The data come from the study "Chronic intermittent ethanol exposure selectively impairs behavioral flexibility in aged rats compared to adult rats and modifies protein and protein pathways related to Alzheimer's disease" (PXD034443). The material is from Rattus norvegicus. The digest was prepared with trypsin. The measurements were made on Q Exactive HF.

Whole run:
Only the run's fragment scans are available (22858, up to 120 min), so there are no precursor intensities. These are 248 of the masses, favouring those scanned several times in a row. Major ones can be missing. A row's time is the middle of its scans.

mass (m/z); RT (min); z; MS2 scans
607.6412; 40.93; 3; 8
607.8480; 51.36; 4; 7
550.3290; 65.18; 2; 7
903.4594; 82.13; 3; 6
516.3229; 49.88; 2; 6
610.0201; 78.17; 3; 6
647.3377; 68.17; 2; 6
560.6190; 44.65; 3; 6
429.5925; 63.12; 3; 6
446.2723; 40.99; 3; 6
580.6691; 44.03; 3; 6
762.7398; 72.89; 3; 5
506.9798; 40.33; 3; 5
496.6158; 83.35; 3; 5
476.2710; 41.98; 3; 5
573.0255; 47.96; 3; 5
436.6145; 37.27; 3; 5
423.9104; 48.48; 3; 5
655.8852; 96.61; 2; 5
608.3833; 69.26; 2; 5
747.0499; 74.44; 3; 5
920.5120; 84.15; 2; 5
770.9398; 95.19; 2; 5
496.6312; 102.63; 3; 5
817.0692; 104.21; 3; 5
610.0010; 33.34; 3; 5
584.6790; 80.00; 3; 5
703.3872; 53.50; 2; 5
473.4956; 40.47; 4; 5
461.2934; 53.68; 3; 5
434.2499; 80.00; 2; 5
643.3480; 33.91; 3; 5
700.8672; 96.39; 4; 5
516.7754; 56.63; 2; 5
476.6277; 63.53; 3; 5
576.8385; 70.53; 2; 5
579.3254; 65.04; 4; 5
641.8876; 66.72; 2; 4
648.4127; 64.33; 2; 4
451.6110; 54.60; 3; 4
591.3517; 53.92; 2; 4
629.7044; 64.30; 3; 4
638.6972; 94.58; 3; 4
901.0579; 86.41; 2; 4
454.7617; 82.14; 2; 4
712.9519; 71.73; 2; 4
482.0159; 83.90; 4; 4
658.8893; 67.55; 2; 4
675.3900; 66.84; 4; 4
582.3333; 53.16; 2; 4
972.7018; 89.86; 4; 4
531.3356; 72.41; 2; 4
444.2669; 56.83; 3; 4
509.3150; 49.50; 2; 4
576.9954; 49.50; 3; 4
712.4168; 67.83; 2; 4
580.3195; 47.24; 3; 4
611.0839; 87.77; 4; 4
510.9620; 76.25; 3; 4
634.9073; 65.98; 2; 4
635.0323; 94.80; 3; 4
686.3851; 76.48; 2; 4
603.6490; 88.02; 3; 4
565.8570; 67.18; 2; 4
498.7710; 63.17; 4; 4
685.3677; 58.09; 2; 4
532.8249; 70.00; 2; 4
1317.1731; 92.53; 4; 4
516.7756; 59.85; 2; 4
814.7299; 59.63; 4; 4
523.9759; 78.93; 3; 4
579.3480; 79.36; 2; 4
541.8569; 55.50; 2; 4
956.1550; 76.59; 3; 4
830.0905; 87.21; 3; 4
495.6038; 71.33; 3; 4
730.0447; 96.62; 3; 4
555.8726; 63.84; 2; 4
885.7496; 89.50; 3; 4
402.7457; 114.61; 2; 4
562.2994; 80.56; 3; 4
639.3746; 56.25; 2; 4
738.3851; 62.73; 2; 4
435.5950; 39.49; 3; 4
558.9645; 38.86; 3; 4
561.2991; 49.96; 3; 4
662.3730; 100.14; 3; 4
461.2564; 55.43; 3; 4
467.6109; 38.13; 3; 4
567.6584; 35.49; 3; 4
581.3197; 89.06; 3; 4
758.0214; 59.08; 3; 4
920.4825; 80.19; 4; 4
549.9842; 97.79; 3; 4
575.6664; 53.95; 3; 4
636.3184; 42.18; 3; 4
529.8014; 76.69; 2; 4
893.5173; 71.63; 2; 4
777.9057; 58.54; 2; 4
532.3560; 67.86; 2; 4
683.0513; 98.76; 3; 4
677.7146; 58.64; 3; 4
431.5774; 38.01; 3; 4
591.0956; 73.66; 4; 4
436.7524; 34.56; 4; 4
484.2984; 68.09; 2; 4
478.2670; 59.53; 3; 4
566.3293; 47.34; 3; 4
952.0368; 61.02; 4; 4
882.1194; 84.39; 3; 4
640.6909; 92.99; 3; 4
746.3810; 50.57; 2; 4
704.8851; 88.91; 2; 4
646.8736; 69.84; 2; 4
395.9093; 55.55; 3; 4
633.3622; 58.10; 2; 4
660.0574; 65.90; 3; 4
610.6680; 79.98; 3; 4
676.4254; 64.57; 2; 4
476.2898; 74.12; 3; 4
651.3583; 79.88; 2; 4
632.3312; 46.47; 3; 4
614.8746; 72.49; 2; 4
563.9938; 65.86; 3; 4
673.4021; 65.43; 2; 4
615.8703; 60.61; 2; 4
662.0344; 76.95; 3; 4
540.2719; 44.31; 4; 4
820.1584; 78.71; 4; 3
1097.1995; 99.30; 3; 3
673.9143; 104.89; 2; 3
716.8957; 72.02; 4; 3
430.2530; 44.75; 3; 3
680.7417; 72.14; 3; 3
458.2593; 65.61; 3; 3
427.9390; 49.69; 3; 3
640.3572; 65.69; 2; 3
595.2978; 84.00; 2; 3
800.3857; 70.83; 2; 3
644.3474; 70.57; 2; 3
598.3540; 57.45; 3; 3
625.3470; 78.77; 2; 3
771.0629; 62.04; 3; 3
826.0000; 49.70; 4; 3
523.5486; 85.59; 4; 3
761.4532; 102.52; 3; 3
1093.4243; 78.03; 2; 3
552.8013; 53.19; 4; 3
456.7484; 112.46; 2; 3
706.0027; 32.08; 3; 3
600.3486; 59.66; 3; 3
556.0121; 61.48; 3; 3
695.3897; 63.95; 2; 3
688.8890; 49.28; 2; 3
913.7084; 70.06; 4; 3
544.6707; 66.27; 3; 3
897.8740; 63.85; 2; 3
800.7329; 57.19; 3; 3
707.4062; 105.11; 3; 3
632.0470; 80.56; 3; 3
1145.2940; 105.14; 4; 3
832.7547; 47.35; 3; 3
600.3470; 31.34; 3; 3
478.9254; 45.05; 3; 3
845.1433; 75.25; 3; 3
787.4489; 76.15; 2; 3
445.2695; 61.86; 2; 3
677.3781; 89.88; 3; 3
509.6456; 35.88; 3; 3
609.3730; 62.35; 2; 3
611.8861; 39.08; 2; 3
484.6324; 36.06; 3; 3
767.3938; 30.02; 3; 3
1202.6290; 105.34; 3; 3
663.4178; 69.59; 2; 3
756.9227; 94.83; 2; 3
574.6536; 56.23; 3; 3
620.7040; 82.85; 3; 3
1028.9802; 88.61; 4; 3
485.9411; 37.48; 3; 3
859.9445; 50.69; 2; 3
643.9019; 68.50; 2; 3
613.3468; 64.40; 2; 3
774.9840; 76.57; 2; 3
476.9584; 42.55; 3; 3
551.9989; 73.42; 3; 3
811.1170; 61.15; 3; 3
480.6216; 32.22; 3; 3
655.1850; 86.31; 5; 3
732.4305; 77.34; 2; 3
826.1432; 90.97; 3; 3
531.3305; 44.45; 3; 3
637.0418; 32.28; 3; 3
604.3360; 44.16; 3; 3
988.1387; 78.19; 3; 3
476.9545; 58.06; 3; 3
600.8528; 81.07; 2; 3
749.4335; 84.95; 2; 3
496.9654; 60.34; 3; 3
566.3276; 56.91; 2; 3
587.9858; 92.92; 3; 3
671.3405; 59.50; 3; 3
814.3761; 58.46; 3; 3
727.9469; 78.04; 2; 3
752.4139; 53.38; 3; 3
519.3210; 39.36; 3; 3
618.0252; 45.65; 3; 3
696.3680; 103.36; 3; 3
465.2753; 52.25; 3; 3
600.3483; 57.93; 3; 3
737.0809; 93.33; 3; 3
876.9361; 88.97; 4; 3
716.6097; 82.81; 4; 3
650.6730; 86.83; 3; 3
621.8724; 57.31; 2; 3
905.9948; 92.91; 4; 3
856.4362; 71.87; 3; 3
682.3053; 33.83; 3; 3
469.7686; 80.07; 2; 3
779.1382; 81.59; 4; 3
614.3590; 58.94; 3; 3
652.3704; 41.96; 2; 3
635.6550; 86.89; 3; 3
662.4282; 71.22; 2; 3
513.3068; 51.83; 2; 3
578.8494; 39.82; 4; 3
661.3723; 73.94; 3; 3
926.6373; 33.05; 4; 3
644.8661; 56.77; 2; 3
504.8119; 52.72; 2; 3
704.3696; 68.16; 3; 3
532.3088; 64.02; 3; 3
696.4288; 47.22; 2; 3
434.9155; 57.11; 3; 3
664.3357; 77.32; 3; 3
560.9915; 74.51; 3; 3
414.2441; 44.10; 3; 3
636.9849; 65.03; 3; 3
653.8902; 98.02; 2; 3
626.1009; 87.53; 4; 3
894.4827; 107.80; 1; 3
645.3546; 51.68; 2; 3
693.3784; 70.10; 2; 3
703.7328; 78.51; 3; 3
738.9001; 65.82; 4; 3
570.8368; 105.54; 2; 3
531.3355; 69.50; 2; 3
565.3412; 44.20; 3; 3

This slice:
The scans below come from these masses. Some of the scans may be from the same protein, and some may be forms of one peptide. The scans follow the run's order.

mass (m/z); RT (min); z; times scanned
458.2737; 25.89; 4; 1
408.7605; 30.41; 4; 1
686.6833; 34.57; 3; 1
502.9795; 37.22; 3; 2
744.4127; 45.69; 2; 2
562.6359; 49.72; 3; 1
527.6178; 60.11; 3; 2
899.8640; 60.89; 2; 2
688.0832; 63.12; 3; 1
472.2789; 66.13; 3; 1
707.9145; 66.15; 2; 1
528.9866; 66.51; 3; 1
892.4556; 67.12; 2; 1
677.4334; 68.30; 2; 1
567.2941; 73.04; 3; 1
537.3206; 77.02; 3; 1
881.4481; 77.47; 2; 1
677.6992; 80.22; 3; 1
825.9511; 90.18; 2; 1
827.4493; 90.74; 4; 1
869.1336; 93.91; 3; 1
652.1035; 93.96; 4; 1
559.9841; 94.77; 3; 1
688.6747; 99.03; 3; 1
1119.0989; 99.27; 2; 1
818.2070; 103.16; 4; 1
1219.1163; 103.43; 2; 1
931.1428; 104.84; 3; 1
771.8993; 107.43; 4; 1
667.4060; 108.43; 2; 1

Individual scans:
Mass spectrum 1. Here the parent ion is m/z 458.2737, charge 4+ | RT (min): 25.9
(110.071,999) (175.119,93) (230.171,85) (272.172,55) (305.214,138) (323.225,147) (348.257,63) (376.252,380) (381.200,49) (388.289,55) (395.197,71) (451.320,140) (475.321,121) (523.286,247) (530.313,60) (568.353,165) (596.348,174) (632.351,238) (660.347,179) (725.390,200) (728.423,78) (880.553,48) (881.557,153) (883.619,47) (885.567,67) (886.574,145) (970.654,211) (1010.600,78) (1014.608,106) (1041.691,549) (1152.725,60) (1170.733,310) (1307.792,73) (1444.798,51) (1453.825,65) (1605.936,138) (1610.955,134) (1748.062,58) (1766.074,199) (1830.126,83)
Assigned peaks: 110.07 -> H immonium; 305.21 -> whole tag; 348.26 -> a1; 376.25 -> b1; 395.20 -> b4^2; 451.32 -> y1; 523.29 -> b2; 596.35 -> b3-CH4SO; 632.35 -> a3; 660.35 -> b3; 725.39 -> b4-CH4SO; 883.62 -> y2; 970.65 -> y3; 1041.69 -> y4; 1152.73 -> y5-H2O; 1170.73 -> y5; 1307.79 -> y6
Proposed peptides: {"[TMTpro]-AM[Oxidation]HEASK[TMTpro]K[TMTpro]": "near certain, 99%"}
Source protein: Myc box-dependent-interacting protein 1 (Bin1, O08839)

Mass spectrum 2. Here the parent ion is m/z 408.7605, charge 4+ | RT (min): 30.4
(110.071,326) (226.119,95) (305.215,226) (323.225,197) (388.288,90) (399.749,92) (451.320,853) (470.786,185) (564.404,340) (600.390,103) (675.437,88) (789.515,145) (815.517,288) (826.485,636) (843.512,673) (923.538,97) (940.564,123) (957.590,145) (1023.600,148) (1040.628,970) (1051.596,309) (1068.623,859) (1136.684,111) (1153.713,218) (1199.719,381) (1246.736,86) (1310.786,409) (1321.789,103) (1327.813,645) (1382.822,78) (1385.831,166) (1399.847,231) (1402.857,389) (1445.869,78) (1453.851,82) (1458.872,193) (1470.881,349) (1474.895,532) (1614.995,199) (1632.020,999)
Assigned peaks: 305.22 -> whole tag; 451.32 -> y1; 470.79 -> b5^2; 564.40 -> y2; 600.39 -> b2-NH3; 675.44 -> y3-NH3; 789.52 -> y4; 815.52 -> a4; 826.49 -> b4-NH3; 843.51 -> b4; 923.54 -> b5-NH3; 940.56 -> b5; 1040.63 -> a6; 1051.60 -> b6-NH3; 1068.62 -> b6; 1632.02 -> prec
Proposed peptides: {"[TMTpro]-RRPEPQLK[TMTpro]": "near certain, 99%"}
Source protein: Fibroblast growth factor 12 (Fgf12, P61150) (or a close relative)

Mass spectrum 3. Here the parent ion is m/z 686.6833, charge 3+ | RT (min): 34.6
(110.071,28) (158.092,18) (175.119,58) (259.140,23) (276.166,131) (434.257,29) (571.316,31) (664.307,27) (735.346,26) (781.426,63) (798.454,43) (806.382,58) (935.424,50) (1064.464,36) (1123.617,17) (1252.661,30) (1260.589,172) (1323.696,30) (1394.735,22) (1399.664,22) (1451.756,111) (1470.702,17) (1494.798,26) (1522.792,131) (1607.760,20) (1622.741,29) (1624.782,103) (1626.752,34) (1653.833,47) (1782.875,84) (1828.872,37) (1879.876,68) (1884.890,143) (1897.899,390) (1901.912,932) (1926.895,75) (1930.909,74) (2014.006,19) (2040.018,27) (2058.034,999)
Assigned peaks: 110.07 -> H immonium; 158.09 -> y1-NH3; 175.12 -> y1; 259.14 -> y2-NH3; 276.17 -> y2; 434.26 -> b1; 571.32 -> b2; 664.31 -> y6; 735.35 -> y7; 781.43 -> b4-NH3; 798.45 -> b4; 806.38 -> y8; 935.42 -> y9; 1064.46 -> y10; 1123.62 -> b7; 1252.66 -> b8; 1260.59 -> y12; 1323.70 -> b9; 1394.74 -> b10; 1399.66 -> y13-NH3; 1451.76 -> b11; 1470.70 -> y14-NH3; 1494.80 -> a12; 1522.79 -> b12; 1607.76 -> y15-NH3; 1624.78 -> y15; 1653.83 -> b13; 1782.88 -> b14; 2058.03 -> prec
Proposed peptides: {"[TMTpro]-EHARPVEEAAGAMETR": "near certain, 99%"}
Source protein: HECT-type E3 ubiquitin transferase (Hecw1, A6K9C4)

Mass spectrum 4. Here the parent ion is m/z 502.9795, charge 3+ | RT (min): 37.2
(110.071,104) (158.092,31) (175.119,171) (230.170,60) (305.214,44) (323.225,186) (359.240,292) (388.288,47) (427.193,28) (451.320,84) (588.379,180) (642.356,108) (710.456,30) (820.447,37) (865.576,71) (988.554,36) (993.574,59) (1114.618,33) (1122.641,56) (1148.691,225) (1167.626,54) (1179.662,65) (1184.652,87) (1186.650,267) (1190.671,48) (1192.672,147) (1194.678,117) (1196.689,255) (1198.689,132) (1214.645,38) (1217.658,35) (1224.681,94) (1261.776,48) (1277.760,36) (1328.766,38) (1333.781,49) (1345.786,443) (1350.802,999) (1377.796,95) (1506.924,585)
Assigned peaks: 158.09 -> y1-NH3; 175.12 -> y1; 305.21 -> whole tag; 359.24 -> y3; 642.36 -> y6; 865.58 -> b2; 1148.69 -> b5; 1261.78 -> b6; 1506.92 -> prec
Proposed peptides: {"[TMTpro]-QK[TMTpro]PADLAR": "very likely, 95%"}
Source protein: Rab3 GTPase-activating protein catalytic subunit (Fragments) (Rab3gap1, P69735)

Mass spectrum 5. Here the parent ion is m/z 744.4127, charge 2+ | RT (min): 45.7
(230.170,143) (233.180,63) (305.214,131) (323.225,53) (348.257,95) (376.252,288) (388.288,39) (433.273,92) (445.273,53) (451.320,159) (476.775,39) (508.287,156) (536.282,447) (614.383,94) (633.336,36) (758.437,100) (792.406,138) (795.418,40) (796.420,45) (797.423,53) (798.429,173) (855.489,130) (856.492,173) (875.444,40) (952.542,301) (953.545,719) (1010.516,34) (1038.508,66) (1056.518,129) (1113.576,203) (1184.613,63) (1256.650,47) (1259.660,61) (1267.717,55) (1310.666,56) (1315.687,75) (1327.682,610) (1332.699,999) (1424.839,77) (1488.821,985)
Assigned peaks: 305.21 -> whole tag; 348.26 -> a1; 376.25 -> b1; 451.32 -> y1; 476.78 -> y6^2; 508.29 -> a2; 536.28 -> b2; 614.38 -> y2; 633.34 -> b3; 758.44 -> y4; 855.49 -> y5; 952.54 -> y6
Proposed peptides: {"[TMTpro]-AC[Carbamidomethyl]PPGSYK[TMTpro]": "near certain, 99%"}
Source protein: a variant or close relative of receptor protein-tyrosine kinase (Epha4, D3ZZK3)

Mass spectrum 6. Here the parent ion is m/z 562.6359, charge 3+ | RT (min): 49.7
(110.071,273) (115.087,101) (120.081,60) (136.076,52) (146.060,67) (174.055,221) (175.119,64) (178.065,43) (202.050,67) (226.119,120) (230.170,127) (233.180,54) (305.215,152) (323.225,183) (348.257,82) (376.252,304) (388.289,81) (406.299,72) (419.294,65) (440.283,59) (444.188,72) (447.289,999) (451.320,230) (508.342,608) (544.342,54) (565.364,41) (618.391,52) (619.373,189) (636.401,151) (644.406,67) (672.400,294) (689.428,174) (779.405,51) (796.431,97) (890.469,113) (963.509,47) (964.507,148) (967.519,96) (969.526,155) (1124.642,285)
Assigned peaks: 226.12 -> internal-PQ; 305.22 -> whole tag; 348.26 -> a1; 376.25 -> b1; 419.29 -> a2; 444.19 -> internal-PQW[Dioxidation]; 447.29 -> b2; 451.32 -> y1; 508.34 -> y2; 544.34 -> b3; 618.39 -> y3-H2O; 619.37 -> y3-NH3; 636.40 -> y3; 644.41 -> a4; 672.40 -> b4; 779.41 -> y4-NH3; 796.43 -> y4; 890.47 -> b5
Proposed peptides: {"[TMTpro]-AAPQW[Dioxidation]C[Carbamidomethyl]QGK[TMTpro]": "very likely, 90%"}
Source protein: Myc box-dependent-interacting protein 1 (Bin1, O08839)

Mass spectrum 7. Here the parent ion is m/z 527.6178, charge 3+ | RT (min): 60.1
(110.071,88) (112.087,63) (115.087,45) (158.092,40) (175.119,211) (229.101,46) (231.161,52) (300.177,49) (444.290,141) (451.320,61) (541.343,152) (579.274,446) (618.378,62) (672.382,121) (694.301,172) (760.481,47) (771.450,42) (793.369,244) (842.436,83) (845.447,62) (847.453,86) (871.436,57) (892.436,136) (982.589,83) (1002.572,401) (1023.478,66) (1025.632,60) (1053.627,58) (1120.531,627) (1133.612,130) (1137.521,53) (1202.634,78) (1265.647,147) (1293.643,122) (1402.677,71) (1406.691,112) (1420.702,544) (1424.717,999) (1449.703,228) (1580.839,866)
Assigned peaks: 112.09 -> R-NH3 immonium; 158.09 -> y1-NH3; 175.12 -> y1; 229.10 -> internal-PM; 231.16 -> b1^2; 541.34 -> b2-NH3; 579.27 -> y4; 672.38 -> b3-NH3; 694.30 -> y5; 771.45 -> b4-NH3; 793.37 -> y6; 892.44 -> y7; 1002.57 -> b6; 1023.48 -> y8; 1120.53 -> y9; 1133.61 -> b7; 1265.65 -> a8; 1293.64 -> b8; 1580.84 -> prec
Proposed peptides: {"[TMTpro]-RPMVVDMC[Carbamidomethyl]IR": "near certain, 99%"}
Source protein: N-chimaerin (Chn1, P30337)

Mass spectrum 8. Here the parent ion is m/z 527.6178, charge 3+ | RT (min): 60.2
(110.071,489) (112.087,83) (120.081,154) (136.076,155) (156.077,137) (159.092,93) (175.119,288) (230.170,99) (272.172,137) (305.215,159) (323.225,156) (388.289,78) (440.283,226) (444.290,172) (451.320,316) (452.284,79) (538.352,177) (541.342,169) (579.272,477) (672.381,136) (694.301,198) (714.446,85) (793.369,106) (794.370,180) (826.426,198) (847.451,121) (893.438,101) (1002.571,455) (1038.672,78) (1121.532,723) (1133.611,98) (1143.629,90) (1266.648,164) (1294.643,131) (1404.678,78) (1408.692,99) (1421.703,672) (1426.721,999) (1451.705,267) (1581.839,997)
The same precursor as scan 7 and at about the same time. Recurring here: scan 7's b6, b7, y1, y4, y5 and y6.
Assigned peaks: 112.09 -> R-NH3 immonium; 175.12 -> y1; 305.22 -> whole tag; 541.34 -> b2-NH3; 579.27 -> y4; 672.38 -> b3-NH3; 694.30 -> y5; 793.37 -> y6; 1002.57 -> b6; 1133.61 -> b7
Proposed peptides: {"[TMTpro]-RPMVVDMC[Carbamidomethyl]IR": "near certain, 99%"}
Source protein: N-chimaerin (Chn1, P30337)

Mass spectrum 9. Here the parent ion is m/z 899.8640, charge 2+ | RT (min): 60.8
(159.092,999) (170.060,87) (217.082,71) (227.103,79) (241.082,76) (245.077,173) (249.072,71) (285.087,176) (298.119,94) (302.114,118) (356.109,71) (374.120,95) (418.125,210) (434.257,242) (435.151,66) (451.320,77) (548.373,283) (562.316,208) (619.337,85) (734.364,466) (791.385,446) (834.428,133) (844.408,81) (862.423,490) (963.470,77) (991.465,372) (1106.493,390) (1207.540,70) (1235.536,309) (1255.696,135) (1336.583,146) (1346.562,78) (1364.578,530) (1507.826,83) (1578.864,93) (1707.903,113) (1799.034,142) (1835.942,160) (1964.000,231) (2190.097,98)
Assigned peaks: 159.09 -> W immonium; 217.08 -> internal-ED-CO; 245.08 -> internal-ED; 249.07 -> y2; 302.11 -> internal-WD; 356.11 -> internal-EDE-H2O; 374.12 -> internal-EDE; 434.26 -> b1; 435.15 -> y3; 562.32 -> b2; 619.34 -> b3; 734.36 -> b4; 791.39 -> b5; 834.43 -> a6; 844.41 -> b6-H2O; 862.42 -> b6; 963.47 -> a7; 991.47 -> b7; 1106.49 -> b8; 1207.54 -> a9; 1235.54 -> b9; 1336.58 -> a10; 1346.56 -> b10-H2O; 1364.58 -> b10
Proposed peptides: {"[TMTpro]-EQGDGAEDEEWDD": "near certain, 99%"}
Source protein: Arpin (Arpin, A0A8I5ZPJ3)

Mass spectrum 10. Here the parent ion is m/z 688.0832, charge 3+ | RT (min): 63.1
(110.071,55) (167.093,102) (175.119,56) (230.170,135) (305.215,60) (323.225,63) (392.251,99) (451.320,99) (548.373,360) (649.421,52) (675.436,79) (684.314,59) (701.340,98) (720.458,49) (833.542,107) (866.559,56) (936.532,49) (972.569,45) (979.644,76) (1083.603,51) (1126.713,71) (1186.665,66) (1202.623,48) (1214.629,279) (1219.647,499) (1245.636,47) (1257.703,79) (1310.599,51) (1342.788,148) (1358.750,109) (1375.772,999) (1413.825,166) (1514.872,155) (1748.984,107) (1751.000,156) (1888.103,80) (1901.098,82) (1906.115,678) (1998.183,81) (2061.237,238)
Assigned peaks: 305.22 -> whole tag; 451.32 -> y1; 548.37 -> y2; 649.42 -> y3; 720.46 -> y4; 866.56 -> b2; 936.53 -> y6; 979.64 -> b3; 1083.60 -> y7; 1126.71 -> b4; 1342.79 -> b6; 1413.83 -> b7; 1514.87 -> b8
Proposed peptides: {"[TMTpro]-EK[TMTpro]IFSEATPK[TMTpro]": "near certain, 99%"}
Source protein: NAD-dependent protein deacetylase sirtuin-2 (Sirt2, Q5RJQ4)

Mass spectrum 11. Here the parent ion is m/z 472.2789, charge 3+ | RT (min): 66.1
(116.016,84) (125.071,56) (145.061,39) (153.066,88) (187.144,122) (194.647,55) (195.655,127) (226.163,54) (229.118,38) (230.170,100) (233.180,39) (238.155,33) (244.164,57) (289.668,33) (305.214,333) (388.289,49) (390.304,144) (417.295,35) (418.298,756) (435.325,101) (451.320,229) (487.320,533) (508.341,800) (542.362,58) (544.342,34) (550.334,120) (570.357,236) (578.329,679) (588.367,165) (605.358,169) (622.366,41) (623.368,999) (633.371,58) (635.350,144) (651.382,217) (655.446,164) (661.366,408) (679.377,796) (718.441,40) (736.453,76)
Assigned peaks: 226.16 -> y1^2; 229.12 -> internal-LD; 305.21 -> whole tag; 390.30 -> a1; 418.30 -> b1; 451.32 -> y1; 508.34 -> y2; 550.33 -> a2; 578.33 -> b2; 605.36 -> y3-H2O; 623.37 -> y3; 651.38 -> a3; 661.37 -> b3-H2O; 679.38 -> b3; 718.44 -> y4-H2O; 736.45 -> y4
Proposed peptides: {"[TMTpro]-LC[Carbamidomethyl]TLDGK[TMTpro]": "near certain, 99%"}
Source protein: Serine/threonine-protein kinase DCLK2 (Dclk2, Q5MPA9)

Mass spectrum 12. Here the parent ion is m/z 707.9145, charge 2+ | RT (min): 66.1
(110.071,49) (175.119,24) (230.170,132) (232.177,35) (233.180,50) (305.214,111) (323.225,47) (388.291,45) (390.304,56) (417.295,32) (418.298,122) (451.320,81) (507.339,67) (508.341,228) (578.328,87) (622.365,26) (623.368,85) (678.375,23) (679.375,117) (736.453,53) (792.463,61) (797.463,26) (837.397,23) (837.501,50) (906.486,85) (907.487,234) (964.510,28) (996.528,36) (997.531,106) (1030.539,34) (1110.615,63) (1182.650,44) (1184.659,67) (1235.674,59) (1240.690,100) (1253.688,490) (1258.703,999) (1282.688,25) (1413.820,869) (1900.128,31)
Same neutral mass as scan 11, in a different charge state and at about the same time. The peaks in common include scan 11's b1, b2, b3, y1, y2, y3 and y4.
Assigned peaks: 305.21 -> whole tag; 390.30 -> a1; 418.30 -> b1; 451.32 -> y1; 508.34 -> y2; 578.33 -> b2; 623.37 -> y3; 679.38 -> b3; 736.45 -> y4; 792.46 -> b4; 837.50 -> y5; 907.49 -> b5; 964.51 -> b6; 997.53 -> y6
Proposed peptides: {"[TMTpro]-LC[Carbamidomethyl]TLDGK[TMTpro]": "near certain, 99%"}
Source protein: Serine/threonine-protein kinase DCLK2 (Dclk2, Q5MPA9)

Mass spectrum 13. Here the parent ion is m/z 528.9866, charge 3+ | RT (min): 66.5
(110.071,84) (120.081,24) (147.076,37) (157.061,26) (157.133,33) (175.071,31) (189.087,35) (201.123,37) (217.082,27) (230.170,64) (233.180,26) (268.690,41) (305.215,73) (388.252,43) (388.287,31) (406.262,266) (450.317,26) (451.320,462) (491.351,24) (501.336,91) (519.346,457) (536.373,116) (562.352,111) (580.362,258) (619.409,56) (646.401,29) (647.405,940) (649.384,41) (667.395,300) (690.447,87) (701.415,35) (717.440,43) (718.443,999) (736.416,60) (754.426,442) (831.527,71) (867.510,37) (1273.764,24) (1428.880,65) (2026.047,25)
Assigned peaks: 147.08 -> internal-SS-CO; 157.06 -> internal-SS-H2O; 175.07 -> internal-SS; 189.09 -> internal-SE-CO; 201.12 -> internal-LS; 217.08 -> internal-SE; 305.22 -> whole tag; 406.26 -> b1; 451.32 -> y1; 491.35 -> a2; 501.34 -> b2-H2O; 519.35 -> b2; 562.35 -> y2-H2O; 580.36 -> y2; 619.41 -> a3; 647.41 -> b3; 649.38 -> y3-H2O; 667.40 -> y3; 690.45 -> a4; 701.42 -> b4-NH3; 718.44 -> b4; 736.42 -> y4-H2O; 754.43 -> y4; 831.53 -> b5; 867.51 -> y5
Proposed peptides: {"[TMTpro]-TLQALSSEK[TMTpro]": "near certain, 99%"}
Source protein: Serine/threonine-protein kinase DCLK2 (Dclk2, Q5MPA9)

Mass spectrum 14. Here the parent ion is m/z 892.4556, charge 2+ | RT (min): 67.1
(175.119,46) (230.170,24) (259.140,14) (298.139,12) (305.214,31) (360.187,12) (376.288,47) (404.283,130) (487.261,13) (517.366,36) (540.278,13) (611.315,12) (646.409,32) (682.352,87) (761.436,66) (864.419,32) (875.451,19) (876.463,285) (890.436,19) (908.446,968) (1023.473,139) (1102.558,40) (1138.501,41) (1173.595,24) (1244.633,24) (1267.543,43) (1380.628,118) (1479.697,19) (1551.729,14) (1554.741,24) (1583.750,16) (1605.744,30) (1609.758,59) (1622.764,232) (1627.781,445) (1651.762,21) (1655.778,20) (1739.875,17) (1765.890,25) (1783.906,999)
Assigned peaks: 175.12 -> y1; 259.14 -> y2-NH3; 298.14 -> internal-PEA; 305.21 -> whole tag; 360.19 -> y3-NH3; 376.29 -> a1; 404.28 -> b1; 517.37 -> b2; 540.28 -> y4; 611.32 -> y5; 646.41 -> b3; 682.35 -> y6; 761.44 -> b4; 876.46 -> b5; 890.44 -> y8-H2O; 908.45 -> y8; 1023.47 -> y9; 1102.56 -> b7; 1138.50 -> y10; 1173.60 -> b8; 1244.63 -> b9; 1267.54 -> y11; 1380.63 -> y12; 1783.91 -> prec
Proposed peptides: {"[TMTpro]-VLEDDPEAAYTTR": "near certain, 99%"}
Source protein: receptor protein-tyrosine kinase (Epha4, D3ZZK3) (or a close relative)

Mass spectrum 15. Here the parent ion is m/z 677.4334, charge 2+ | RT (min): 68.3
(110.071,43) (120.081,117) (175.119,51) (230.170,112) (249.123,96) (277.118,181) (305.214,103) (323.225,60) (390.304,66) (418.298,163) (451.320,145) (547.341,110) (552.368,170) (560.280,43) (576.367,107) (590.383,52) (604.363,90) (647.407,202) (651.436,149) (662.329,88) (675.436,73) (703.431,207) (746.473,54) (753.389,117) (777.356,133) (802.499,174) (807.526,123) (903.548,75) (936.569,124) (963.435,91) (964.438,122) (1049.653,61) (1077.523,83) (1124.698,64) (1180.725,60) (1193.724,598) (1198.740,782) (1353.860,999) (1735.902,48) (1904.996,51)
Assigned peaks: 305.21 -> whole tag; 390.30 -> a1; 418.30 -> b1; 451.32 -> y1; 547.34 -> b2; 552.37 -> y2; 576.37 -> a3; 604.36 -> b3; 651.44 -> y3; 675.44 -> a4; 703.43 -> b4; 802.50 -> b5; 807.53 -> y5; 903.55 -> b6; 936.57 -> y6; 1353.86 -> prec
Proposed peptides: {"[TMTpro]-LEGVVTK[TMTpro]": "near certain, 99%"}
Source protein: receptor protein-tyrosine kinase (Epha4, D3ZZK3) (or a close relative)

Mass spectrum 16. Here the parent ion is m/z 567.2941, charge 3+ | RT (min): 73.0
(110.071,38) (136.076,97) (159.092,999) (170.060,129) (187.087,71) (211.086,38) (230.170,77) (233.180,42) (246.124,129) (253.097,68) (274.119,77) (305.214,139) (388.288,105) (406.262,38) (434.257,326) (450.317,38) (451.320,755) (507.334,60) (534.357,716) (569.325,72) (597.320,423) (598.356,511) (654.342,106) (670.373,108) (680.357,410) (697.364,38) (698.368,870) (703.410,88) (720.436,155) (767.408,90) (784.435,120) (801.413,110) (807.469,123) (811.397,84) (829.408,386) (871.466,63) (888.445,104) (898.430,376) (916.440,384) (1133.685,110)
Assigned peaks: 136.08 -> Y immonium; 159.09 -> W immonium; 246.12 -> internal-SW-CO; 274.12 -> internal-SW; 305.21 -> whole tag; 406.26 -> a1; 434.26 -> b1; 451.32 -> y1; 534.36 -> y2-CH4SO; 569.33 -> a2; 597.32 -> b2; 598.36 -> y2; 670.37 -> a3; 680.36 -> b3-H2O; 698.37 -> b3; 720.44 -> y3-CH4SO; 767.41 -> y3-NH3; 784.44 -> y3; 801.41 -> a4; 807.47 -> y4-CH4SO; 811.40 -> b4-H2O; 829.41 -> b4; 871.47 -> y4; 888.45 -> a5; 898.43 -> b5-H2O; 916.44 -> b5
Proposed peptides: {"[TMTpro]-EYTMSWM[Oxidation]K[TMTpro]": "near certain, 99%"}
Source protein: NAD-dependent protein deacetylase sirtuin-2 (Sirt2, Q5RJQ4)

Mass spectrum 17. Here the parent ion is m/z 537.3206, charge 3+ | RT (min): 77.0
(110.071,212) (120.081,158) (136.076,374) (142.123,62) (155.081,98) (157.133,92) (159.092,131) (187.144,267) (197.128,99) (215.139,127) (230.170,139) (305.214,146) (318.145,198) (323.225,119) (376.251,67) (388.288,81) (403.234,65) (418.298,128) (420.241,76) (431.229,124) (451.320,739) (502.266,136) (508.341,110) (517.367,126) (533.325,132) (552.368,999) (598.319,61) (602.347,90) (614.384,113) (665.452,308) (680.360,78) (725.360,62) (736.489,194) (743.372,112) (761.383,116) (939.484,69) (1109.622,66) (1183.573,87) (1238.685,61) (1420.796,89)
Assigned peaks: 136.08 -> Y immonium; 155.08 -> internal-PG; 187.14 -> a2; 197.13 -> b2-H2O; 215.14 -> b2; 305.21 -> whole tag; 318.15 -> internal-PGY; 431.23 -> internal-PGYL; 451.32 -> y1; 502.27 -> internal-PGYLA; 552.37 -> y2; 598.32 -> b7; 665.45 -> y3; 736.49 -> y4; 743.37 -> b8-H2O; 761.38 -> b8
Proposed peptides: {"LTASAPGYLAITK[TMTpro]": "near certain, 99%"}
Source protein: Carboxypeptidase E (Cpe, P15087)

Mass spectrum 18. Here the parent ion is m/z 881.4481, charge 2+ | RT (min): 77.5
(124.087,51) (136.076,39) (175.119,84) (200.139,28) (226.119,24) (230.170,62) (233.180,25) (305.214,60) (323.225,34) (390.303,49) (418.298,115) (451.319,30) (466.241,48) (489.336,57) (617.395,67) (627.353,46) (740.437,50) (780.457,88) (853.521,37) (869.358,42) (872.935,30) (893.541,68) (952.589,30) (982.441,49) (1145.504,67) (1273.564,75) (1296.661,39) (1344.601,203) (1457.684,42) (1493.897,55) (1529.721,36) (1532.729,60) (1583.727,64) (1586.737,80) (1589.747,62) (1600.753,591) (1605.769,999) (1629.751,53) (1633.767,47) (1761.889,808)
Assigned peaks: 136.08 -> Y immonium; 175.12 -> y1; 305.21 -> whole tag; 390.30 -> a1; 418.30 -> b1; 466.24 -> y3; 489.34 -> b2; 617.40 -> b3; 780.46 -> b4; 869.36 -> y6; 872.94 -> prec-NH3^2; 893.54 -> b5; 982.44 -> y7; 1145.50 -> y8; 1273.56 -> y9; 1296.66 -> b8; 1344.60 -> y10; 1761.89 -> prec
Proposed peptides: {"[TMTpro]-LAQYLC[Carbamidomethyl]NEYQR": "near certain, 99%"}
Source protein: Carboxypeptidase E (Cpe, P15087)

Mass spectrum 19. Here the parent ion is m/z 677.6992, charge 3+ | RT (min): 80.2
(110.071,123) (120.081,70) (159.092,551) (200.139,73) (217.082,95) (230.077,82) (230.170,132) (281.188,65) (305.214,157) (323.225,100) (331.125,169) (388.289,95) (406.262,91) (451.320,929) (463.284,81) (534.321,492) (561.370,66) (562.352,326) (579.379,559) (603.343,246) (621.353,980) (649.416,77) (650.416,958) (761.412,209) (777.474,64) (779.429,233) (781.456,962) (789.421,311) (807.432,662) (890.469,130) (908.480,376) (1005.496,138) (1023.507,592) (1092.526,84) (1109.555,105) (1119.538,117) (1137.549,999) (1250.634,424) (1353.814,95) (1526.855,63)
Assigned peaks: 159.09 -> W immonium; 217.08 -> internal-TD; 230.08 -> internal-DN; 305.21 -> whole tag; 331.13 -> internal-TDN; 406.26 -> b1; 451.32 -> y1; 463.28 -> b2; 534.32 -> b3; 561.37 -> y2-H2O; 562.35 -> y2-NH3; 579.38 -> y2; 603.34 -> b4-H2O; 621.35 -> b4; 650.42 -> y3; 781.46 -> y4; 789.42 -> b5-H2O; 807.43 -> b5; 890.47 -> b6-H2O; 908.48 -> b6; 1005.50 -> b7-H2O; 1023.51 -> b7; 1109.56 -> a8; 1119.54 -> b8-H2O; 1137.55 -> b8; 1250.63 -> b9
Proposed peptides: {"[TMTpro]-TGASWTDNIMAQK[TMTpro]": "near certain, 99%"}
Source protein: Arpin (Arpin, A0A8I5ZPJ3)

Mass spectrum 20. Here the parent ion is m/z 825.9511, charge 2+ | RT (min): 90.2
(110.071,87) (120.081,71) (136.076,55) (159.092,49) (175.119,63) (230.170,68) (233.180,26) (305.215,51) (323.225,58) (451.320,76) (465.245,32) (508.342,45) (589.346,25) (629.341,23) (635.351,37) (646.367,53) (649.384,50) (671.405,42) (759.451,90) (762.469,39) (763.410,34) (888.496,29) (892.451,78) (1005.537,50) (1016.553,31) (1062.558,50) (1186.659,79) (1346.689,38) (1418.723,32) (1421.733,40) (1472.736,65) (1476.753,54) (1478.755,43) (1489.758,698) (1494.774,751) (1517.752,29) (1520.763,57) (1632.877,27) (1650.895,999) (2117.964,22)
Assigned peaks: 120.08 -> F immonium; 175.12 -> y1; 305.22 -> whole tag; 465.25 -> b1; 589.35 -> y5; 629.34 -> y6-NH3; 635.35 -> b3; 646.37 -> y6; 759.45 -> y7; 763.41 -> b4; 888.50 -> y8; 892.45 -> b5; 1005.54 -> b6; 1016.55 -> y9; 1062.56 -> b7; 1186.66 -> y11; 1650.90 -> prec
Proposed peptides: {"[TMTpro]-C[Carbamidomethyl]GLQELGPGLFR": "near certain, 99%"}
Source protein: Reticulon-4 receptor (Rtn4r, Q99M75)

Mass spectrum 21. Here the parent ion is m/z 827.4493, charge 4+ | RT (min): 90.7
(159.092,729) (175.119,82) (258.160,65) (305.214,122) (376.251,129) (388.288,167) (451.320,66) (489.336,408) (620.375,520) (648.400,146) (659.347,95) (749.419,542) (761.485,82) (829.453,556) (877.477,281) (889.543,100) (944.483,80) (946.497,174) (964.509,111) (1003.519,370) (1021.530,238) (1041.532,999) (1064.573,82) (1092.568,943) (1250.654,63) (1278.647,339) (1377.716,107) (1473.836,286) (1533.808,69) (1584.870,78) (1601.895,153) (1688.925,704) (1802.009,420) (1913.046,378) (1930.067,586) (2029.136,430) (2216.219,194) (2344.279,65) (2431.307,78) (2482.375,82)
Assigned peaks: 159.09 -> W immonium; 175.12 -> y1; 305.21 -> whole tag; 376.25 -> b1; 489.34 -> b2; 620.38 -> b3; 648.40 -> internal-SQK[TMTpro]; 659.35 -> y5; 749.42 -> b4; 761.49 -> internal-LSQK[TMTpro]; 829.45 -> y7; 877.48 -> b5; 944.48 -> y8; 946.50 -> b6-H2O; 964.51 -> b6; 1003.52 -> b7-H2O; 1021.53 -> b7; 1041.53 -> y9; 1064.57 -> a8; 1092.57 -> b8; 1250.65 -> a9; 1278.65 -> b9; 1377.72 -> b10; 1473.84 -> y10; 1584.87 -> y11-NH3; 1601.90 -> y11; 1688.93 -> y12; 1802.01 -> y13; 1913.05 -> y14-NH3; 1930.07 -> y14; 2029.14 -> y15
Proposed peptides: {"[TMTpro]-AIMEQSGAWVQLSQK[TMTpro]PDGINLQER": "near certain, 99%"}
Source protein: RNA-binding protein Nova-1 (Nova1, Q80WA4)

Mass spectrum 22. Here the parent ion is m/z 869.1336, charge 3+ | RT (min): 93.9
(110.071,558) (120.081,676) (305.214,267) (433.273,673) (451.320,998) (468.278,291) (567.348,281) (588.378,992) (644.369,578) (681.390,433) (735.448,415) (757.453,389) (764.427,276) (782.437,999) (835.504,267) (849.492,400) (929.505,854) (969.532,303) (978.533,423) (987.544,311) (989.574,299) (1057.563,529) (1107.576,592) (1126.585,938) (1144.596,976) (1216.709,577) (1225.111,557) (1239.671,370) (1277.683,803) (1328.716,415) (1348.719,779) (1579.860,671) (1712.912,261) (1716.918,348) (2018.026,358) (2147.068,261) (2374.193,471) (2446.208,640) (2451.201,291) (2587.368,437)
Assigned peaks: 110.07 -> H immonium; 120.08 -> F immonium; 305.21 -> whole tag; 451.32 -> y1; 468.28 -> b1; 567.35 -> b2; 588.38 -> y2; 681.39 -> b3; 735.45 -> y3; 764.43 -> b4-H2O; 782.44 -> b4; 849.49 -> y4; 929.51 -> b5; 978.53 -> y5; 1057.56 -> b6; 1107.58 -> y6; 1126.59 -> b7-H2O; 1144.60 -> b7; 1239.67 -> b8-H2O; 1277.68 -> y8; 1328.72 -> b9; 1348.72 -> y9; 2018.03 -> b15
Proposed peptides: {"[TMTpro]-YVNTFQSIAGLEENFHK[TMTpro]": "near certain, 99%"}
Source protein: Myc box-dependent-interacting protein 1 (Bin1, O08839)

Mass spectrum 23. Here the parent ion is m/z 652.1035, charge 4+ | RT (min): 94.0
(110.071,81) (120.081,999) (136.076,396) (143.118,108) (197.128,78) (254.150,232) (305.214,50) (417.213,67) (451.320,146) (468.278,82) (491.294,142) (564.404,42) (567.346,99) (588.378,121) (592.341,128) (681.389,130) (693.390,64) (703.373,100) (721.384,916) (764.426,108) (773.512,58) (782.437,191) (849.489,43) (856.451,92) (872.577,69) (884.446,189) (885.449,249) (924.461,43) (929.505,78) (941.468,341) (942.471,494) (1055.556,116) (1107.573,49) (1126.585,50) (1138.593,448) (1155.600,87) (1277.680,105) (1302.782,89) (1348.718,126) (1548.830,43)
The same neutral mass as scan 22, at another charge and at about the same time. Recurring here: scan 22's b4, b5, y1, y2, y4, y6, y8 and y9.
Assigned peaks: 110.07 -> H immonium; 120.08 -> F immonium; 136.08 -> Y immonium; 305.21 -> whole tag; 451.32 -> y1; 468.28 -> b1; 567.35 -> b2; 588.38 -> y2; 681.39 -> b3; 764.43 -> b4-H2O; 782.44 -> b4; 849.49 -> y4; 929.51 -> b5; 1107.57 -> y6; 1126.59 -> b7-H2O; 1277.68 -> y8; 1348.72 -> y9; 1548.83 -> y11
Proposed peptides: {"[TMTpro]-YVNTFQSIAGLEENFHK[TMTpro]": "near certain, 99%"}
Source protein: Myc box-dependent-interacting protein 1 (Bin1, O08839)

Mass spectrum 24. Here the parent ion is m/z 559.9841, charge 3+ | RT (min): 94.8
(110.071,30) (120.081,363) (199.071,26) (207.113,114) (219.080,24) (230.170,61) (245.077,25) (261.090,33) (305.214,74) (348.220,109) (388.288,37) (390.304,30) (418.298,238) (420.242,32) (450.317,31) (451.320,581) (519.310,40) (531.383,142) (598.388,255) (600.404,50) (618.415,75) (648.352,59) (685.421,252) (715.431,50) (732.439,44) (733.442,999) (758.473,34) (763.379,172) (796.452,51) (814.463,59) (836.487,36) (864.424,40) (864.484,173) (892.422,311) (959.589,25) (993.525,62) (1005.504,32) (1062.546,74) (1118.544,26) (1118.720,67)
Assigned peaks: 120.08 -> F immonium; 261.09 -> internal-ME; 305.21 -> whole tag; 390.30 -> a1; 418.30 -> b1; 451.32 -> y1; 531.38 -> b2; 598.39 -> y2; 600.40 -> b3-H2O; 618.42 -> b3; 685.42 -> y3; 715.43 -> b4-H2O; 733.44 -> b4; 796.45 -> y4-H2O; 814.46 -> y4; 836.49 -> a5; 864.48 -> b5; 993.53 -> b6; 1062.55 -> b7-H2O
Proposed peptides: {"[TMTpro]-LLSDMESFK[TMTpro]": "near certain, 99%"}
Source protein: Rab3 GTPase-activating protein catalytic subunit (Fragments) (Rab3gap1, P69735)

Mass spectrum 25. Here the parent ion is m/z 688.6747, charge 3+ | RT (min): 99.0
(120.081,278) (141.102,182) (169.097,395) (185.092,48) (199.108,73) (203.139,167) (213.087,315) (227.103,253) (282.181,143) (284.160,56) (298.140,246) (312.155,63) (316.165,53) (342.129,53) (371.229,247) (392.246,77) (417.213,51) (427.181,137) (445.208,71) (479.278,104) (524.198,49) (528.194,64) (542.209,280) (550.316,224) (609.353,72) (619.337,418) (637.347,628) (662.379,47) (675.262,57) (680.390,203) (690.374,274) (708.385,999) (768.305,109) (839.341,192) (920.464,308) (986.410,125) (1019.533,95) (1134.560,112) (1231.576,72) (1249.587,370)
Assigned peaks: 120.08 -> F immonium; 141.10 -> internal-AP-CO; 169.10 -> internal-AP; 185.09 -> internal-PD-CO; 199.11 -> internal-PE-CO; 203.14 -> y2; 213.09 -> internal-PD; 227.10 -> internal-PE; 282.18 -> internal-PAL; 298.14 -> internal-PEA; 312.16 -> internal-PDV; 316.17 -> internal-AFP; 342.13 -> internal-DPE; 371.23 -> y4; 392.25 -> b1; 427.18 -> internal-PDVD; 445.21 -> internal-PEAF; 479.28 -> b2; 542.21 -> internal-PDVDD; 550.32 -> b3; 609.35 -> a4; 619.34 -> b4-H2O; 637.35 -> b4; 680.39 -> a5; 690.37 -> b5-H2O; 708.39 -> b5; 920.46 -> b7; 1019.53 -> b8; 1134.56 -> b9; 1231.58 -> b10-H2O; 1249.59 -> b10
Proposed peptides: {"[TMTpro]-SSASAPDVDDPEAFPALA": "near certain, 99%"}
Source protein: SERPINE1 mRNA-binding protein 1 (Serbp1, Q6AXS5)

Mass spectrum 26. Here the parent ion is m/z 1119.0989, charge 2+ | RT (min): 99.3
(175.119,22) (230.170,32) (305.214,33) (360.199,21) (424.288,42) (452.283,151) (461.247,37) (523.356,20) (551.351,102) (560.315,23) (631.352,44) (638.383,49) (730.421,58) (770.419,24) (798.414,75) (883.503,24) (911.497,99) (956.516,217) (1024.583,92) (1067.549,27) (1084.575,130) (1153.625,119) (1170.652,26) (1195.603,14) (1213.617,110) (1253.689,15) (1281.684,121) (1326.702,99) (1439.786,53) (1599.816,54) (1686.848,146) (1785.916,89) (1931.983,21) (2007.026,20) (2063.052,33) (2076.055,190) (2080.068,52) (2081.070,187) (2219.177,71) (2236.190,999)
Assigned peaks: 175.12 -> y1; 305.21 -> whole tag; 360.20 -> y4; 424.29 -> a1; 452.28 -> b1; 461.25 -> y5; 523.36 -> a2; 551.35 -> b2; 560.32 -> y6; 631.35 -> y7; 638.38 -> b3; 730.42 -> y8; 770.42 -> a4; 798.41 -> b4; 883.50 -> a5; 911.50 -> b5; 956.52 -> y10; 1024.58 -> b6; 1067.55 -> y11-NH3; 1084.58 -> y11; 1153.63 -> b7; 1195.60 -> y12-H2O; 1213.62 -> y12; 1253.69 -> a8; 1281.68 -> b8; 1326.70 -> y13; 1439.79 -> y14; 1599.82 -> y15; 1686.85 -> y16; 1785.92 -> y17
Proposed peptides: {"[TMTpro]-FVSC[Carbamidomethyl]LLEQPEVAVTGAGR": "near certain, 99%"}
Source protein: Rab3 GTPase-activating protein catalytic subunit (Fragments) (Rab3gap1, P69735)

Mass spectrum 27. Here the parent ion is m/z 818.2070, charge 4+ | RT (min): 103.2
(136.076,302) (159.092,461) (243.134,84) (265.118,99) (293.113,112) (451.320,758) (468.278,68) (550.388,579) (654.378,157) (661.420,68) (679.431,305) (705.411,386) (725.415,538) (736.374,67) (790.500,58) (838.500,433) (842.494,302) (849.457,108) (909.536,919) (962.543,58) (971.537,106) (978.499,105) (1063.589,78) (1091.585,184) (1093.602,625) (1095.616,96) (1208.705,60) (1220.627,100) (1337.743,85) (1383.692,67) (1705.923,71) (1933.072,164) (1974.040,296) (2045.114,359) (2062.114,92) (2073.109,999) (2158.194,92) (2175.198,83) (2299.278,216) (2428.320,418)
Assigned peaks: 136.08 -> Y immonium; 159.09 -> W immonium; 243.13 -> internal-LE; 265.12 -> internal-EY-CO; 293.11 -> internal-EY; 451.32 -> y1; 468.28 -> b1; 550.39 -> y2; 654.38 -> b3; 661.42 -> y3-H2O; 679.43 -> y3; 725.42 -> b4; 838.50 -> b5; 842.49 -> y4; 909.54 -> b6; 971.54 -> y5; 1093.60 -> b17^2; 1095.62 -> b7; 1208.71 -> b8; 1337.74 -> b9; 1705.92 -> b12; 1933.07 -> y14; 1974.04 -> b15; 2045.11 -> a16; 2062.11 -> y15; 2073.11 -> b16; 2175.20 -> y16; 2299.28 -> b18; 2428.32 -> b19
Proposed peptides: {"[TMTpro]-YSVALAWLEPDRPNGVILEYEVK[TMTpro]": "near certain, 99%"}
Source protein: receptor protein-tyrosine kinase (Epha4, D3ZZK3)

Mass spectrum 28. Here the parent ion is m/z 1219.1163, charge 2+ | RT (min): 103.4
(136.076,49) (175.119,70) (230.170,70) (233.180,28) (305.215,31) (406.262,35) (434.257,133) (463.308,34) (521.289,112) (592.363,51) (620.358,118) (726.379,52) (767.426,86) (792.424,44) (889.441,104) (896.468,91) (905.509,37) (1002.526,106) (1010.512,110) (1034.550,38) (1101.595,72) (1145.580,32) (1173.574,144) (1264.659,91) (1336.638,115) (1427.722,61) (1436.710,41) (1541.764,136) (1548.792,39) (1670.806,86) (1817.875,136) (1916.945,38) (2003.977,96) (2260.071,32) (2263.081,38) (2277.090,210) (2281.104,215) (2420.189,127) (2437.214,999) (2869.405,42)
Assigned peaks: 136.08 -> Y immonium; 175.12 -> y1; 305.22 -> whole tag; 406.26 -> a1; 434.26 -> b1; 521.29 -> b2; 592.36 -> a3; 620.36 -> b3; 726.38 -> y6; 767.43 -> b4; 889.44 -> y7; 896.47 -> b5; 1002.53 -> y8; 1010.51 -> b6; 1101.60 -> y9; 1145.58 -> a7; 1173.57 -> b7; 1264.66 -> y10; 1336.64 -> b8; 1427.72 -> y11; 1541.76 -> y12; 1548.79 -> b10; 1670.81 -> y13; 1817.88 -> y14; 1916.95 -> y15; 2003.98 -> y16; 2437.21 -> prec
Proposed peptides: {"[TMTpro]-ESVFENYYVIYSSTLYR": "near certain, 99%"}
Source protein: Fibroblast growth factor 12 (Fgf12, P61150)

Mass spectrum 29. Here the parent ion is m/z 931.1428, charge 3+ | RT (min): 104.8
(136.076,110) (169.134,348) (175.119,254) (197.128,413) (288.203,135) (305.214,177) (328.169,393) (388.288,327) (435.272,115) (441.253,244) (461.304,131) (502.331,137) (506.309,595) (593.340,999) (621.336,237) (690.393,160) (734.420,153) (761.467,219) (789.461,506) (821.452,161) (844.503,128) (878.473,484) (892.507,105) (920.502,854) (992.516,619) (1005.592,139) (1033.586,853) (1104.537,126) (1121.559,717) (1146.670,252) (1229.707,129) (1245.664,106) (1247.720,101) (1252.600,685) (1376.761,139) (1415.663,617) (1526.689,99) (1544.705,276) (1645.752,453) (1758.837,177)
Assigned peaks: 136.08 -> Y immonium; 169.13 -> internal-PV-CO; 175.12 -> y1; 197.13 -> internal-PV; 288.20 -> y2; 305.21 -> whole tag; 328.17 -> internal-PVM; 435.27 -> y3; 441.25 -> internal-PVMI; 506.31 -> y4; 593.34 -> b2; 621.34 -> y5; 690.39 -> b3; 734.42 -> y6; 761.47 -> a4; 789.46 -> b4; 821.45 -> y7; 878.47 -> y8; 892.51 -> a5; 920.50 -> b5; 992.52 -> y9; 1005.59 -> a6; 1033.59 -> b6; 1104.54 -> y10-NH3; 1121.56 -> y10; 1146.67 -> b7; 1229.71 -> b8-H2O; 1247.72 -> b8; 1252.60 -> y11; 1376.76 -> b9; 1415.66 -> y12; 1526.69 -> y13-H2O; 1544.71 -> y13; 1645.75 -> y14; 1758.84 -> y15
Proposed peptides: {"C[Carbamidomethyl]K[TMTpro]PVMIITEYMENGSLDAFLR": "near certain, 98%"}
Source protein: receptor protein-tyrosine kinase (Epha4, D3ZZK3)

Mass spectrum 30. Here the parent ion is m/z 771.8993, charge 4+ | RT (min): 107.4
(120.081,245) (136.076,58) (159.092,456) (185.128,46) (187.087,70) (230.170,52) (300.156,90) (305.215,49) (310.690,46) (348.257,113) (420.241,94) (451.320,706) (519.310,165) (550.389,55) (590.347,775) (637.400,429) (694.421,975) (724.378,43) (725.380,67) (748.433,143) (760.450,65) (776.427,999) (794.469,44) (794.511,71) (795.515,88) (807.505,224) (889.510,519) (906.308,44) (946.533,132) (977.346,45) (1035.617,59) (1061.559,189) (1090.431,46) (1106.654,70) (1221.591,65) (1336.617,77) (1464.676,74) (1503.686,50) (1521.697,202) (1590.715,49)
Assigned peaks: 159.09 -> W immonium; 185.13 -> internal-LA; 300.16 -> internal-LAD; 305.22 -> whole tag; 310.69 -> y2-NH3^2; 420.24 -> b1; 451.32 -> y1; 519.31 -> b2; 590.35 -> b3; 637.40 -> y2; 694.42 -> y3; 748.43 -> a4; 776.43 -> b4; 807.51 -> y4; 889.51 -> b5; 946.53 -> b6; 1035.62 -> y6; 1061.56 -> b7; 1106.65 -> y7; 1221.59 -> b8; 1336.62 -> b9; 1464.68 -> b10; 1503.69 -> b11-H2O; 1521.70 -> b11
Proposed peptides: {"[TMTpro]-DVAWLGDC[Carbamidomethyl]DQGC[Carbamidomethyl]LALADLLGWK[TMTpro]": "near certain, 99%"}
Source protein: NAD-dependent protein deacetylase sirtuin-2 (Sirt2, Q5RJQ4)

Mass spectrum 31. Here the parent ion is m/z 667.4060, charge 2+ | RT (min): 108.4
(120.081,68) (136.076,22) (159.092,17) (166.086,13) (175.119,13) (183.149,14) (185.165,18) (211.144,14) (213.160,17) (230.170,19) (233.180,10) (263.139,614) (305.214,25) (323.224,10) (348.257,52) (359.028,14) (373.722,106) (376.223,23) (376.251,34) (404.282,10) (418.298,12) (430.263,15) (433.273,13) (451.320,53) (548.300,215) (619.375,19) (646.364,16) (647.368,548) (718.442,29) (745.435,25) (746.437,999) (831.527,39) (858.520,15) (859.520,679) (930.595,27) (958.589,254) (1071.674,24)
Assigned peaks: 120.08 -> F immonium; 166.09 -> y1; 183.15 -> internal-IP-CO; 185.17 -> internal-VL-CO; 211.14 -> internal-IP; 213.16 -> internal-VL; 263.14 -> y2; 305.21 -> whole tag; 348.26 -> a1; 376.22 -> y3; 376.25 -> b1; 433.27 -> b2; 548.30 -> b3; 619.38 -> a4; 647.37 -> b4; 718.44 -> a5; 746.44 -> b5; 831.53 -> a6; 859.52 -> b6; 930.60 -> a7; 958.59 -> b7; 1071.67 -> b8
Proposed peptides: {"[TMTpro]-AGDVVLVIPF": "near certain, 99%"}
Source protein: Myc box-dependent-interacting protein 1 (Bin1, O08839)

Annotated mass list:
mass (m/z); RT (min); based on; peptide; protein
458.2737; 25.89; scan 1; [TMTpro]-AM[Oxidation]HEASK[TMTpro]K[TMTpro]; Bin1
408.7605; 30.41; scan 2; [TMTpro]-RRPEPQLK[TMTpro]; Fgf12 (or a close relative)
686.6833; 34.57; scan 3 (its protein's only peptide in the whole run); [TMTpro]-EHARPVEEAAGAMETR; Hecw1 (rests on one peptide)
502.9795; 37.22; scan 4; [TMTpro]-QK[TMTpro]PADLAR; Rab3gap1
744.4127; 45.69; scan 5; [TMTpro]-AC[Carbamidomethyl]PPGSYK[TMTpro]; a variant or close relative of Epha4
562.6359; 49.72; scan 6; [TMTpro]-AAPQW[Dioxidation]C[Carbamidomethyl]QGK[TMTpro]; Bin1
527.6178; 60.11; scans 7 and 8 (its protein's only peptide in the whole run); [TMTpro]-RPMVVDMC[Carbamidomethyl]IR; Chn1 (rests on one peptide)
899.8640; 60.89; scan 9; [TMTpro]-EQGDGAEDEEWDD; Arpin
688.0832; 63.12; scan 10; [TMTpro]-EK[TMTpro]IFSEATPK[TMTpro]; Sirt2
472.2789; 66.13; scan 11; [TMTpro]-LC[Carbamidomethyl]TLDGK[TMTpro]; Dclk2
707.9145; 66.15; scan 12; [TMTpro]-LC[Carbamidomethyl]TLDGK[TMTpro]; Dclk2
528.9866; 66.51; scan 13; [TMTpro]-TLQALSSEK[TMTpro]; Dclk2
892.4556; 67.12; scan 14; [TMTpro]-VLEDDPEAAYTTR; Epha4 (or a close relative)
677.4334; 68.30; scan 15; [TMTpro]-LEGVVTK[TMTpro]; Epha4 (or a close relative)
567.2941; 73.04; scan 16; [TMTpro]-EYTMSWM[Oxidation]K[TMTpro]; Sirt2
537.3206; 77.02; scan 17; LTASAPGYLAITK[TMTpro]; Cpe
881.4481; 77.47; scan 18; [TMTpro]-LAQYLC[Carbamidomethyl]NEYQR; Cpe
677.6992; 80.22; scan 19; [TMTpro]-TGASWTDNIMAQK[TMTpro]; Arpin
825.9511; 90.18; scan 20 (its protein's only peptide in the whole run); [TMTpro]-C[Carbamidomethyl]GLQELGPGLFR; Rtn4r (rests on one peptide)
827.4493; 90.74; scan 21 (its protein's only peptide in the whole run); [TMTpro]-AIMEQSGAWVQLSQK[TMTpro]PDGINLQER; Nova1 (rests on one peptide)
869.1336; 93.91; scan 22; [TMTpro]-YVNTFQSIAGLEENFHK[TMTpro]; Bin1
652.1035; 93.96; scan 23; [TMTpro]-YVNTFQSIAGLEENFHK[TMTpro]; Bin1
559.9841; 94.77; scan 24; [TMTpro]-LLSDMESFK[TMTpro]; Rab3gap1
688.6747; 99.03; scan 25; [TMTpro]-SSASAPDVDDPEAFPALA; Serbp1
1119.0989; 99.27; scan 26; [TMTpro]-FVSC[Carbamidomethyl]LLEQPEVAVTGAGR; Rab3gap1
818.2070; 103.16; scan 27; [TMTpro]-YSVALAWLEPDRPNGVILEYEVK[TMTpro]; Epha4
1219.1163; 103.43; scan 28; [TMTpro]-ESVFENYYVIYSSTLYR; Fgf12
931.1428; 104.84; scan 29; C[Carbamidomethyl]K[TMTpro]PVMIITEYMENGSLDAFLR; Epha4
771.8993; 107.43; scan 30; [TMTpro]-DVAWLGDC[Carbamidomethyl]DQGC[Carbamidomethyl]LALADLLGWK[TMTpro]; Sirt2
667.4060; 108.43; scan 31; [TMTpro]-AGDVVLVIPF; Bin1

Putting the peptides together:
- Scans 1, 6, 22, 23 and 31: 4 peptides of Myc box-dependent-interacting protein 1 (Bin1, O08839). These scans cover residues 74-81, 181-189, 238-254 and 538-547 of its 588 residues.
- Scans 2 and 28: 2 peptides of Fibroblast growth factor 12 (Fgf12, P61150). These scans cover residues 64-71 and 149-165 of its 243 residues. 1 of the peptides could also come from a close relative.
- Scans 4, 24 and 26: 3 peptides of Rab3 GTPase-activating protein catalytic subunit (Fragments) (Rab3gap1, P69735). These scans cover residues 473-481, 565-572 and 664-681 of its 775 residues.
- Scans 5, 14, 15, 27 and 29: 5 peptides of receptor protein-tyrosine kinase (Epha4, D3ZZK3) or of its close relatives.
- Scans 9 and 19: 2 peptides of Arpin (Arpin, A0A8I5ZPJ3). These scans cover residues 196-208 and 219-231 of its 231 residues.
- Scans 10, 16 and 30: 3 peptides of NAD-dependent protein deacetylase sirtuin-2 (Sirt2, Q5RJQ4). These scans cover residues 166-183 and 280-301 of its 350 residues.
- Scans 11, 12 and 13: 2 peptides of Serine/threonine-protein kinase DCLK2 (Dclk2, Q5MPA9). These scans cover residues 61-69 and 244-250 of its 767 residues.
- Scans 17 and 18: 2 peptides of Carboxypeptidase E (Cpe, P15087). These scans cover residues 127-137 and 421-433 of its 476 residues.